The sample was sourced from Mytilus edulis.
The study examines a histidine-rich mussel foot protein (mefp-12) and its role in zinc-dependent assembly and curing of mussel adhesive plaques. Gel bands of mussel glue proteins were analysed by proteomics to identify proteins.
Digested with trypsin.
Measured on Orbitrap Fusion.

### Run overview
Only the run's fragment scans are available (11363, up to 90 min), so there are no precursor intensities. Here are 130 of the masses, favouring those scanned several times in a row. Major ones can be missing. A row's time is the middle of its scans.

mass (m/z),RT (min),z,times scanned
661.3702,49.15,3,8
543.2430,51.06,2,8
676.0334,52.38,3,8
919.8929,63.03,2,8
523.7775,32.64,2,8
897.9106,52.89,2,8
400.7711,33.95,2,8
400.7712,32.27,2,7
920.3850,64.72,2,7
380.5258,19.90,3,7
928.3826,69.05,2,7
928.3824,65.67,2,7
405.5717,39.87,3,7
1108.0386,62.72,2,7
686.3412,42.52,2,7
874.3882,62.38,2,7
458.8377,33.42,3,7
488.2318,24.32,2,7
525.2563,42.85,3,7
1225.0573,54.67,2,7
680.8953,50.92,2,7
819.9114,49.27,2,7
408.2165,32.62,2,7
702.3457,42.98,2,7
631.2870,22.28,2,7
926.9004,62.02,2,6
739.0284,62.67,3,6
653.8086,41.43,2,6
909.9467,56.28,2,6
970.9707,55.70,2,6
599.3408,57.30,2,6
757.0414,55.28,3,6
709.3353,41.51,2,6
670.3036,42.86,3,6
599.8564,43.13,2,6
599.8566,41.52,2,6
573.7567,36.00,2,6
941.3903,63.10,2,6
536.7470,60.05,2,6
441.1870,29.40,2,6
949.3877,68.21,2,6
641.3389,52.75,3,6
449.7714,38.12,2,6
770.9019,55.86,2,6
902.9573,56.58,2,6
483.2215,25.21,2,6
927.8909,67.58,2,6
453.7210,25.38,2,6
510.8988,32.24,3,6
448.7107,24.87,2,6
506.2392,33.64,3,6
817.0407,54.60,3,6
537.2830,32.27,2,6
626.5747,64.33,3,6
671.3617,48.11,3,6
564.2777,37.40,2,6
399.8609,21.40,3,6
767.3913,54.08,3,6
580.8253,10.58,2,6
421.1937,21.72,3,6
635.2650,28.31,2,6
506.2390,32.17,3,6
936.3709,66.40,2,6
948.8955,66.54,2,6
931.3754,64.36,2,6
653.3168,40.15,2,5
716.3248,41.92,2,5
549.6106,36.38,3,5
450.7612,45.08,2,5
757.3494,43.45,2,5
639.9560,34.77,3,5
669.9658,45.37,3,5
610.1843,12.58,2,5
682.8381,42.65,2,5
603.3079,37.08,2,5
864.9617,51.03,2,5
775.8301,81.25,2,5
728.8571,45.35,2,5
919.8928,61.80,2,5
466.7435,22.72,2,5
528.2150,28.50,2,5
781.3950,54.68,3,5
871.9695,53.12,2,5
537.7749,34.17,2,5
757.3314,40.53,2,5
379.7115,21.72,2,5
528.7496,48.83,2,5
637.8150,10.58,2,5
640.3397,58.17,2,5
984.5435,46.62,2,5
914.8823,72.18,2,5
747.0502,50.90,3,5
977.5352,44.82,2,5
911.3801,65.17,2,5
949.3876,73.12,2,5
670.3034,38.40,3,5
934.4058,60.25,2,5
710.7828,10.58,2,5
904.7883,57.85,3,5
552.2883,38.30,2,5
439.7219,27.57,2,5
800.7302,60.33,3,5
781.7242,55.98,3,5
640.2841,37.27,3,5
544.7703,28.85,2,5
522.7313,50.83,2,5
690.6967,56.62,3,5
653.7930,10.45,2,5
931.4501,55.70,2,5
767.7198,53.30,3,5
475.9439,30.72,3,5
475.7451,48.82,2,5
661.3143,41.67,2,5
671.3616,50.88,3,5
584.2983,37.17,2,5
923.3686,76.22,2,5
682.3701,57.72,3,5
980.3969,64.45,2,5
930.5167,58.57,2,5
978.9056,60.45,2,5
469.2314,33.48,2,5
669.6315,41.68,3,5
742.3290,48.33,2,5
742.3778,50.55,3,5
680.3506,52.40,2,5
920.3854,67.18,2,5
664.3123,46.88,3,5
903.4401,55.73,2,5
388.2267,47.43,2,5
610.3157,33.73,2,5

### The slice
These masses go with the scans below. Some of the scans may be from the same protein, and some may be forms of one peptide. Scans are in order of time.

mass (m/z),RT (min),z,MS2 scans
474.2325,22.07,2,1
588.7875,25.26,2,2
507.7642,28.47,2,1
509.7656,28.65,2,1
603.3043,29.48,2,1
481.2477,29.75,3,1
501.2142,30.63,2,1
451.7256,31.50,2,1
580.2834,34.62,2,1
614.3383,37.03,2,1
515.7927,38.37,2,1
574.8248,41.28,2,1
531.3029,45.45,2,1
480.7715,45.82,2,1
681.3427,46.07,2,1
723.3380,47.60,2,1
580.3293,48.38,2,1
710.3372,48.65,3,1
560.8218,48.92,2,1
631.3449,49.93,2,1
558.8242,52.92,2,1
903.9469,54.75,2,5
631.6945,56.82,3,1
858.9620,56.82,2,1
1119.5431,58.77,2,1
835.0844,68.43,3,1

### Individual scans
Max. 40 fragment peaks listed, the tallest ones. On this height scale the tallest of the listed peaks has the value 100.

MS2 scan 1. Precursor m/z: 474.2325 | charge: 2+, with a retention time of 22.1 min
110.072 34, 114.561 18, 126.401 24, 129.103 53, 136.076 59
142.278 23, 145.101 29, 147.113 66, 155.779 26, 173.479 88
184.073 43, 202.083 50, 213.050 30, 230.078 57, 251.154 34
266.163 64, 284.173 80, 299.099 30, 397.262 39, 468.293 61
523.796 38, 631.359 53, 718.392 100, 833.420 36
Top candidate: NDSYALHK
How sure: near certain
Also possible: none found
Peak labels:
110.072: immonium H
129.103: y1-H2O
136.076: immonium Y
147.113: y1
202.083: a2
213.050: b2-NH3
230.078: b2
251.154: internal-LH
266.163: y2-H2O
284.173: y2
299.099: b3-H2O
397.262: y3
468.293: y4
631.359: y5
718.392: y6
833.420: y7

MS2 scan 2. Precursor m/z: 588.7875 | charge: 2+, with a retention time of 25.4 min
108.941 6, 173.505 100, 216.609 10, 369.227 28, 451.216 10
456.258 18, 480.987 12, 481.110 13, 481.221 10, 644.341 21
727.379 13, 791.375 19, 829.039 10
Top candidate: SGIQM[Oxidation]STSPPR
How sure: very likely
Also possible: none found
Peak labels:
369.227: y3
451.216: y8-H2O^2
456.258: y4
644.341: y6
727.379: y7-CH4SO
791.375: y7

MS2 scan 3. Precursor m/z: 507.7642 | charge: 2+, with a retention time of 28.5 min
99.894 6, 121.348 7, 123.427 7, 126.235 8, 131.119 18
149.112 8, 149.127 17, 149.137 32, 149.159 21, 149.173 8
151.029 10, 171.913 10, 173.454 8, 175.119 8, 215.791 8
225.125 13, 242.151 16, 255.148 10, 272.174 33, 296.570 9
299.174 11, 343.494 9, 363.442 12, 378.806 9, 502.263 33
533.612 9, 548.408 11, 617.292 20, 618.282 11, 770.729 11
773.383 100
Top candidate: IQGVDTEPR
How sure: near certain
Also possible: none found
Peak labels:
175.119: y1
225.125: b2-NH3
242.151: b2
255.148: y2-NH3
272.174: y2
299.174: b3
502.263: y4
617.292: y5
773.383: y7

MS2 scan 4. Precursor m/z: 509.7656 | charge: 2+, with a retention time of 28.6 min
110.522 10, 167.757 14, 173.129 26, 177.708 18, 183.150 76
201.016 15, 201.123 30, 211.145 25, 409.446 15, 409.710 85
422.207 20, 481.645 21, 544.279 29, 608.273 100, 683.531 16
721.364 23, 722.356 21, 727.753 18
Top candidate: LSPIADM[Oxidation]QK
How sure: near certain
Also possible: none found
Peak labels:
173.129: a2
183.150: internal-PI-CO
201.123: b2
211.145: internal-PI
409.710: y7^2
422.207: y3
544.279: y5-CH4SO
608.273: y5
721.364: y6

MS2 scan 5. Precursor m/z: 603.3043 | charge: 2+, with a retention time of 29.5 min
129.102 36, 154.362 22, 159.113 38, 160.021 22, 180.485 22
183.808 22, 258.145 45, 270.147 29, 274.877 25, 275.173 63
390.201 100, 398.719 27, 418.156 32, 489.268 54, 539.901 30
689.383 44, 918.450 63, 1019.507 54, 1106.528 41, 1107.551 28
Top candidate: VSTNDSLVDQK
How sure: near certain
Also possible: none found
Peak labels:
129.102: y1-H2O
159.113: a2
258.145: y2-NH3
270.147: b3-H2O
275.173: y2
390.201: y3
418.156: internal-STND
489.268: y4
689.383: y6
918.450: y8
1019.507: y9
1106.528: y10

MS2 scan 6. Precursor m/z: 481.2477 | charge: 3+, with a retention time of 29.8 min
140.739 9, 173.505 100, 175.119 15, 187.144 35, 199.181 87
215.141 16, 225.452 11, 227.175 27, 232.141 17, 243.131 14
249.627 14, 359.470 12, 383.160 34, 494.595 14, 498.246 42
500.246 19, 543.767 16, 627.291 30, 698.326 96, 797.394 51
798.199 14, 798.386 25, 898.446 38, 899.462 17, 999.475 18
Top candidate: LLESTTVAEHEGR
How sure: near certain
Also possible: none found
Peak labels:
175.119: y1
199.181: a2
227.175: b2
232.141: y2
249.627: y4^2
498.246: y4
500.246: y9^2
543.767: y10^2
627.291: y5
698.326: y6
797.394: y7
898.446: y8
999.475: y9

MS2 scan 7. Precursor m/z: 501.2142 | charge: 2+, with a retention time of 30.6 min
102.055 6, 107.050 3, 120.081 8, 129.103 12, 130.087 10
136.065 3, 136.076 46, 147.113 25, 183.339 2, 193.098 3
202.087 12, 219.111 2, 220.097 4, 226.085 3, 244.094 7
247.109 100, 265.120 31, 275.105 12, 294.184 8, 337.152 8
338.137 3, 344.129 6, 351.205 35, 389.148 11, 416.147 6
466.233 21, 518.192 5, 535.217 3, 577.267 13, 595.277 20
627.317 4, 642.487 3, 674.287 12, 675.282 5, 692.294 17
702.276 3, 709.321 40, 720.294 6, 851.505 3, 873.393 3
Top candidate: EYNEDGFK
How sure: near certain
Also possible: none found
Peak labels:
102.055: a1
120.081: immonium F
129.103: y1-H2O
130.087: y1-NH3
136.076: immonium Y
147.113: y1
226.085: internal-NE-H2O
244.094: internal-NE
265.120: a2
275.105: b2-H2O
294.184: y2
351.205: y3
389.148: b3-H2O
416.147: internal-NEDG
466.233: y4
518.192: b4-H2O
577.267: y5-H2O
595.277: y5
692.294: y6-NH3
709.321: y6

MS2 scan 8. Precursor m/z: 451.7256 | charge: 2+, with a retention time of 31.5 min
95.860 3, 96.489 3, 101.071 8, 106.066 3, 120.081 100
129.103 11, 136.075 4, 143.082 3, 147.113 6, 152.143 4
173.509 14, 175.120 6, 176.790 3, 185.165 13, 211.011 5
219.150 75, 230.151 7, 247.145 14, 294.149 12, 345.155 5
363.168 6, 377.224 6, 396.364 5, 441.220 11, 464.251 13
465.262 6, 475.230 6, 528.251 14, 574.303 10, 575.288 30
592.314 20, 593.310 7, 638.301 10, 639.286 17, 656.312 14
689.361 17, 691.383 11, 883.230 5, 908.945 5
Top candidate: FVQSFM[Oxidation]K
How sure: near certain
Also possible: none found
Peak labels:
101.071: immonium Q
120.081: immonium F
129.103: y1-H2O
147.113: y1
219.150: a2
230.151: y2-CH4SO
247.145: b2
294.149: y2
345.155: internal-QSF-H2O
363.168: internal-QSF
441.220: y3
464.251: y4-CH4SO
528.251: y4
592.314: y5-CH4SO
638.301: y5-H2O
639.286: y5-NH3
656.312: y5
691.383: y6-CH4SO

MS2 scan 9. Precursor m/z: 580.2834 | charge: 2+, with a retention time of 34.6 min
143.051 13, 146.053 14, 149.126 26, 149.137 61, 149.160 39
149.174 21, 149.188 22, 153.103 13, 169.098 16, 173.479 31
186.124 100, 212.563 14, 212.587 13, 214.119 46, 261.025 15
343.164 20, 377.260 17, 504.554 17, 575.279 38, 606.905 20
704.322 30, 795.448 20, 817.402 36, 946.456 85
Top candidate: NVELEGDVER
How sure: very likely
Also possible: none found
Peak labels:
186.124: a2
214.119: b2
343.164: b3
575.279: y5
704.322: y6
817.402: y7
946.456: y8

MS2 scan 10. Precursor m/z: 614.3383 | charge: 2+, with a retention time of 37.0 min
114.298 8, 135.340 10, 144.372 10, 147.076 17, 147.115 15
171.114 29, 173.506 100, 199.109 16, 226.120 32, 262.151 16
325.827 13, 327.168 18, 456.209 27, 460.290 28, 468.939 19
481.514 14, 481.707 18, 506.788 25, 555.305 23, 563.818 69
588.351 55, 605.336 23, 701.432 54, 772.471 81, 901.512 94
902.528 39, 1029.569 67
Top candidate: TPQEAIQVVSR
How sure: near certain
Also possible: none found
Peak labels:
171.114: a2
199.109: b2
226.120: internal-PQ
262.151: y2
327.168: b3
456.209: b4
460.290: y4
555.305: y10-NH3^2
563.818: y10^2
588.351: y5
605.336: p-H2O^2
701.432: y6
772.471: y7
901.512: y8
1029.569: y9

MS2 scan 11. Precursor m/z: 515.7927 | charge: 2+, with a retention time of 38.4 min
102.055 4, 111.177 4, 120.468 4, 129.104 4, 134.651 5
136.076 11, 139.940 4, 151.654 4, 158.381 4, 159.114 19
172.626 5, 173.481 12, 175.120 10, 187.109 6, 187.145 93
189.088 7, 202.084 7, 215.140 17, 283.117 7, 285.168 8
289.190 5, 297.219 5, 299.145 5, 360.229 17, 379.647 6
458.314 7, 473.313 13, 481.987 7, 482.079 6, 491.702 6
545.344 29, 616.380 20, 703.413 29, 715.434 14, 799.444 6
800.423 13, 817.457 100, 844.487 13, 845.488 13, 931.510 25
Top candidate: VSEELLAAAK
How sure: near certain
Also possible: none found
Peak labels:
102.055: immonium E
129.104: y1-H2O
159.114: a2
187.109: b2
289.190: y3
360.229: y4
473.313: y5
715.434: y7
844.487: y8
845.488: y8 iso1
931.510: y9

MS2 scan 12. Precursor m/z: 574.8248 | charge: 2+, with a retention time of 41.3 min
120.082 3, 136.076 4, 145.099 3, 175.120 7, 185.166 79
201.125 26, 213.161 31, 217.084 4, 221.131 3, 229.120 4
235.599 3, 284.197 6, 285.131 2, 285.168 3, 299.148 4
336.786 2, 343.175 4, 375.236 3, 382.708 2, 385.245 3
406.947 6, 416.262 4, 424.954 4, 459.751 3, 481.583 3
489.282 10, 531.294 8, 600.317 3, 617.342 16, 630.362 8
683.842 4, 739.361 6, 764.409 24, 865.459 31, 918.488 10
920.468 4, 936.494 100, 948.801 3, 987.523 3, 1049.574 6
Top candidate: VIATFQNSLR
How sure: near certain
Also possible: none found
Peak labels:
120.082: immonium F
175.120: y1
185.166: a2
201.125: internal-SL
213.161: b2
284.197: b3
375.236: y3
382.708: y6^2
385.245: b4
459.751: y8-H2O^2
489.282: y4
600.317: y5-NH3
617.342: y5
764.409: y6
865.459: y7
918.488: y8-H2O
936.494: y8
1049.574: y9
Another precursor seems to contribute: DIQSEYDNKVDQLR, charge 3, m/z 574.95; its peaks: b2 229.120, y3 416.262, y4 531.294, y5 630.362, y8 987.523

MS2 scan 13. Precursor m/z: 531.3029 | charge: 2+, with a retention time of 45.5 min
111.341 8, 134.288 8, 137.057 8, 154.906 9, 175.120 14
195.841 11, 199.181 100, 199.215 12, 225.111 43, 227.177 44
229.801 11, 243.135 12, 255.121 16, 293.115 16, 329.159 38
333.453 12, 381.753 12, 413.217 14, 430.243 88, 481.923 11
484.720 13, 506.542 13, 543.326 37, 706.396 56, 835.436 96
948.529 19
Top candidate: LLEYIPSAR
How sure: near certain
Also possible: none found
Peak labels:
175.120: y1
199.181: a2
227.177: b2
243.135: internal-LE
293.115: internal-EY
413.217: y4-NH3
430.243: y4
543.326: y5
706.396: y6
835.436: y7
948.529: y8

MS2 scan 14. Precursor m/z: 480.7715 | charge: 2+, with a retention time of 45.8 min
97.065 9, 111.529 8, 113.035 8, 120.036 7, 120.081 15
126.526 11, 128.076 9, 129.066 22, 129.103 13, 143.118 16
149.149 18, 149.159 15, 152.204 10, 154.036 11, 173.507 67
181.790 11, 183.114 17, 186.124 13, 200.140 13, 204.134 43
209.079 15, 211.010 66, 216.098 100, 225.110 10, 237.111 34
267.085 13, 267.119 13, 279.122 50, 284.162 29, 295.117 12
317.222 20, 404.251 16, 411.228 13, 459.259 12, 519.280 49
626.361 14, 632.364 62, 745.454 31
Top candidate: TNILDSIGK
How sure: near certain
Also possible: none found
Peak labels:
129.103: y1-H2O
186.124: y2-H2O
204.134: y2
216.098: b2
317.222: y3
404.251: y4
519.280: y5
632.364: y6
745.454: y7

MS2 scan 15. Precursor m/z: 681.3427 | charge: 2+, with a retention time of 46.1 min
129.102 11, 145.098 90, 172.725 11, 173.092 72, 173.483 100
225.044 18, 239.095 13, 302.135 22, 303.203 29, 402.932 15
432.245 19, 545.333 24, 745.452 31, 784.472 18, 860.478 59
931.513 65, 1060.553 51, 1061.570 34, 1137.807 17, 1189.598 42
Top candidate: TAEEADSLLEGVK
How sure: near certain
Also possible: none found
Peak labels:
129.102: y1-H2O
145.098: a2
173.092: b2
302.135: b3
303.203: y3
432.245: y4
545.333: y5
745.452: y7
860.478: y8
931.513: y9
1060.553: y10
1189.598: y11

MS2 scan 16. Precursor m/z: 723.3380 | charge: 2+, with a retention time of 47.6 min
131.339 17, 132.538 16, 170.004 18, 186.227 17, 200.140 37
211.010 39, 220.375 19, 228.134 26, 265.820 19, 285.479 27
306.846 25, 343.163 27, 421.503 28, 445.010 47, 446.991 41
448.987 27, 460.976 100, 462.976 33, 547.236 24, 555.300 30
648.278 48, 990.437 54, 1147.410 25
Top candidate: NIDINDITPNC[Carboxymethyl]R
How sure: very likely
Also possible: none found
Peak labels:
200.140: a2
228.134: b2
343.163: b3
547.236: y4
648.278: y5
990.437: y8

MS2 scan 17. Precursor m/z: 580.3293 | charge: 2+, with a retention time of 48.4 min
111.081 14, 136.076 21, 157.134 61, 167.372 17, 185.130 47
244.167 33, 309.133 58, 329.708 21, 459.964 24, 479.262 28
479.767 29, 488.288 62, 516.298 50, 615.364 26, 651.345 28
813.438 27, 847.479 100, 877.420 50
Top candidate: ALQPVYPFPK
How sure: near certain
Also possible: none found
Peak labels:
136.076: immonium Y
157.134: a2
185.130: b2
244.167: y2
479.767: y8-NH3^2
488.288: y4
651.345: y5
847.479: y7

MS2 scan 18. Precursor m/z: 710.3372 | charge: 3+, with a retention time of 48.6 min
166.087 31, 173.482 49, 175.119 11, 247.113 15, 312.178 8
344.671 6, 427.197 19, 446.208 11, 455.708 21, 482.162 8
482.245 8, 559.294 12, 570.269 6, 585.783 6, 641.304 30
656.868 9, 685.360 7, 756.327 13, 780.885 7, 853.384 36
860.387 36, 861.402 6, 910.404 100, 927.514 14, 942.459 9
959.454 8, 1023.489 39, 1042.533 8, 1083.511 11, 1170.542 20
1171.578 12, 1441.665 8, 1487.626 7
Top candidate: VM[Oxidation]AGALEGDVFLGPDAEEHR
How sure: near certain
Also possible: none found
Peak labels:
175.119: y1
247.113: b2
312.178: y2
427.197: y7^2
446.208: b5
455.708: y8^2
559.294: b6
570.269: y4
585.783: y10^2
641.304: y5
756.327: y6
853.384: y7
860.387: b9
910.404: y8
959.454: b10
1023.489: y9
1170.542: y10
1441.665: y13

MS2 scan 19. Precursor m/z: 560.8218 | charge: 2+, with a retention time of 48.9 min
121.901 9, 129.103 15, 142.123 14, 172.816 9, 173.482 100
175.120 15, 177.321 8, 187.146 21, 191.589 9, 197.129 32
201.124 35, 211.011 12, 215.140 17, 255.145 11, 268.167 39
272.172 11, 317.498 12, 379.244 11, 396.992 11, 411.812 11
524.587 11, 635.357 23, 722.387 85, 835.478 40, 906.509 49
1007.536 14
Top candidate: LTALSSYIPR
How sure: near certain
Also possible: none found
Peak labels:
175.120: y1
187.146: a2
197.129: b2-H2O
201.124: internal-LS
215.140: b2
255.145: y2-NH3
268.167: b3-H2O
272.172: y2
635.357: y5
722.387: y6
835.478: y7
906.509: y8

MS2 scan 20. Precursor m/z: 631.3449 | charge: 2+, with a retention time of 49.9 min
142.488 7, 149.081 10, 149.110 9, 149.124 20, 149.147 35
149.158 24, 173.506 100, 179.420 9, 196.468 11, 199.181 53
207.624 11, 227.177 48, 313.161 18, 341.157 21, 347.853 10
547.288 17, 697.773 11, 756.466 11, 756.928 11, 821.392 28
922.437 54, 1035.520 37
Top candidate: ILITC[Carboxymethyl]LSTSPR
How sure: very likely
Also possible: none found
Peak labels:
199.181: a2
227.177: b2
547.288: y5
821.392: y7
922.437: y8
1035.520: y9

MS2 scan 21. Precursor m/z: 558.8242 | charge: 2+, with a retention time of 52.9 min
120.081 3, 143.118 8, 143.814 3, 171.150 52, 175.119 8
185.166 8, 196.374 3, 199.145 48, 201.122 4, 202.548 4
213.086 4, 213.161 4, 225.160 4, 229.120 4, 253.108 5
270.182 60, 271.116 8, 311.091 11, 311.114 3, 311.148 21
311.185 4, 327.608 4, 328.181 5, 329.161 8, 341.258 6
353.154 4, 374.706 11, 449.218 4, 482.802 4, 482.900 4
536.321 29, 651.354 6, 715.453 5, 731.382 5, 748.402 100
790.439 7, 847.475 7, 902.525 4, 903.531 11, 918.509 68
Top candidate: VVAVPDLTFR
How sure: near certain
Also possible: none found
Peak labels:
120.081: immonium F
171.150: a2
175.119: y1
199.145: b2
201.122: internal-DL-CO
213.086: internal-PD
229.120: internal-DL
270.182: b3
374.706: y6^2
536.321: y4
651.354: y5
731.382: y6-NH3
748.402: y6
847.475: y7
918.509: y8

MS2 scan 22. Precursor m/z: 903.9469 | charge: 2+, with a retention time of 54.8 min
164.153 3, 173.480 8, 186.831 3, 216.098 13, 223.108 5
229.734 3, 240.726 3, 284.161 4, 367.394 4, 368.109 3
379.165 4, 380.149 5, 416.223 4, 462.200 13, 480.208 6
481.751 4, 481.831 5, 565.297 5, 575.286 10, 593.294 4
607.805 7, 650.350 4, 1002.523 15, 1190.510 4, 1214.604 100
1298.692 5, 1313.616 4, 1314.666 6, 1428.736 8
Top candidate: SQYTLPDGSSIELGPSR
How sure: very likely
Also possible: none found
Peak labels:
216.098: b2
379.165: b3
416.223: y4
462.200: b4-H2O
480.208: b4
565.297: a5
575.286: b5-H2O
593.294: b5
607.805: y12^2
1002.523: y10
1214.604: y12
1428.736: y14

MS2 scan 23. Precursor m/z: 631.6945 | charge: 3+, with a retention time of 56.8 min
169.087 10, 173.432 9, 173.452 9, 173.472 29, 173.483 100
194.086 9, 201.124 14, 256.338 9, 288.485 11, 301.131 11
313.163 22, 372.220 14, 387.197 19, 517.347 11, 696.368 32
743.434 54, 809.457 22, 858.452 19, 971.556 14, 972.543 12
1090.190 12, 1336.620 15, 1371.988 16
Top candidate: DIKPQNLLLDPETGVLK
How sure: very likely
Also possible: none found
Peak labels:
201.124: a2
372.220: y7^2
696.368: b6
743.434: y7
809.457: b7
858.452: y8
971.556: y9

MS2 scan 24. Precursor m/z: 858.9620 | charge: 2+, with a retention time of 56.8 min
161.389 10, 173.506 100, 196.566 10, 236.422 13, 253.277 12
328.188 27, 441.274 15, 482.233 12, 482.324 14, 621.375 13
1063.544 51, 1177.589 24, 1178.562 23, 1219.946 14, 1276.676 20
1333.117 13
Top candidate: IDVIVNPETDGIIYR
How sure: very likely
Also possible: none found
Peak labels:
328.188: b3
441.274: b4
621.375: y5
1063.544: y9
1177.589: y10

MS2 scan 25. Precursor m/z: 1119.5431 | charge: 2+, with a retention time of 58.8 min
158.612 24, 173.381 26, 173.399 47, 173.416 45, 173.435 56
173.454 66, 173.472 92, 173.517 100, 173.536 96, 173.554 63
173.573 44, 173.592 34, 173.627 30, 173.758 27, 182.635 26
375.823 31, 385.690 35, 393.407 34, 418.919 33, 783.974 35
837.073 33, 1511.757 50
Top candidate: no reliable match

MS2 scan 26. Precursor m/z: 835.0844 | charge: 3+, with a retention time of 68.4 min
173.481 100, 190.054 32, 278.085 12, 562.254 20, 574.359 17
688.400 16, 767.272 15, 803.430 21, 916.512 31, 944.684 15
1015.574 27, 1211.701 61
Top candidate: [Acetyl]-M[Oxidation]DPYSDVIANQPVVIDNGSGLIK
How sure: very likely
Also possible: none found
Peak labels:
190.054: b1
562.254: internal-PYSDV
574.359: y6
688.400: y7
803.430: y8
916.512: y9
1015.574: y10
1211.701: y12

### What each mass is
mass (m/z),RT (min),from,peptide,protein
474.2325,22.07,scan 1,NDSYALHK,PSMC5 (A0A8S3UCN0)
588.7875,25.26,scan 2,SGIQM[Oxidation]STSPPR,NDRG1 (A0A8S3R4N5)
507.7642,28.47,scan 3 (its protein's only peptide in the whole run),IQGVDTEPR,Ankyrin repeat and MYND domain-containing protein 2 (A0A8S3SHD4) (rests on one peptide)
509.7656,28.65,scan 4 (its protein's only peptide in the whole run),LSPIADM[Oxidation]QK,5MP1/2-like HEAT domain-containing protein (A0A8S3RS40) (rests on one peptide)
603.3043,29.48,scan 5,VSTNDSLVDQK,Uncharacterized protein (A0A8S3TZW3)
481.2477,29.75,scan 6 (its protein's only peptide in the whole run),LLESTTVAEHEGR,LIM (rests on one peptide)
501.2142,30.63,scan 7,EYNEDGFK,ACTR1 (A0A8S3Q404)
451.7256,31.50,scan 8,FVQSFM[Oxidation]K,NDRG1 (A0A8S3R4N5)
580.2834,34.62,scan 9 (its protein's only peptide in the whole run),NVELEGDVER,CEP135 (A0A8S3TPX9) (rests on one peptide)
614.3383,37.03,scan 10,TPQEAIQVVSR,Protein kinase domain-containing protein (A0A8S3U2D8)
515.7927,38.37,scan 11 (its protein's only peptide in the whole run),VSEELLAAAK,OcDH (rests on one peptide)
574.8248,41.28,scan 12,VIATFQNSLR,NDRG1 (A0A8S3R4N5)
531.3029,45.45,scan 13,LLEYIPSAR,Protein kinase domain-containing protein (A0A8S3U2D8)
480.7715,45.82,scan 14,TNILDSIGK,NDRG1 (A0A8S3R4N5)
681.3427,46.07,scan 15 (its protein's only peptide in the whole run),TAEEADSLLEGVK,Enolase-phosphatase E1 (A0A8S3UGB7) (rests on one peptide)
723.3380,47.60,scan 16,NIDINDITPNC[Carboxymethyl]R,PSMC5 (A0A8S3UCN0)
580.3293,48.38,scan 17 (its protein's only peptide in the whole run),ALQPVYPFPK,KY-like immunoglobulin-like domain-containing protein (A0A8S3V4D5) (rests on one peptide)
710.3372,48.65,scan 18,VM[Oxidation]AGALEGDVFLGPDAEEHR,ACTR1 (A0A8S3Q404)
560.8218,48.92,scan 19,LTALSSYIPR,Uncharacterized protein (A0A8S3TZW3)
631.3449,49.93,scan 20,ILITC[Carboxymethyl]LSTSPR,Uncharacterized protein (A0A8S3TZW3)
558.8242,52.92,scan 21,VVAVPDLTFR,a variant or close relative of Uncharacterized protein (A0A8S3TZW3)
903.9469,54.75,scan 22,SQYTLPDGSSIELGPSR,ACTR1 (A0A8S3Q404)
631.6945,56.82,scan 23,DIKPQNLLLDPETGVLK,Protein kinase domain-containing protein (A0A8S3U2D8)
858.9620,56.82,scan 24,IDVIVNPETDGIIYR,Ig-like domain-containing protein (A0A8S3PW42)
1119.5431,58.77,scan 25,unknown,-
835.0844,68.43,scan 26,[Acetyl]-M[Oxidation]DPYSDVIANQPVVIDNGSGLIK,ACTR1 (A0A8S3Q404)

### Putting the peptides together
- Scans 1 and 16: 2 peptides of PSMC5 (MEDL_56152, A0A8S3UCN0). These scans cover residues 45-56 and 61-68 of its 349 residues.
- Scans 2, 8, 12 and 14: 4 peptides of NDRG1 (MEDL_17547, A0A8S3R4N5). These scans cover residues 195-204, 215-221, 223-231 and 353-363 of its 366 residues.
- Scans 5, 19, 20 and 21: 4 peptides of Uncharacterized protein (MEDL_50978, A0A8S3TZW3) or of its close relatives.
- Scans 7, 18, 22 and 26: 4 peptides of ACTR1 (MEDL_5321, A0A8S3Q404). These scans cover residues 1-23, 48-67, 240-256 and 358-365 of its 372 residues.
- Scans 10, 13 and 23: 3 peptides of Protein kinase domain-containing protein (MEDL_52492, A0A8S3U2D8). These scans cover residues 72-88 and 200-219 of its 304 residues.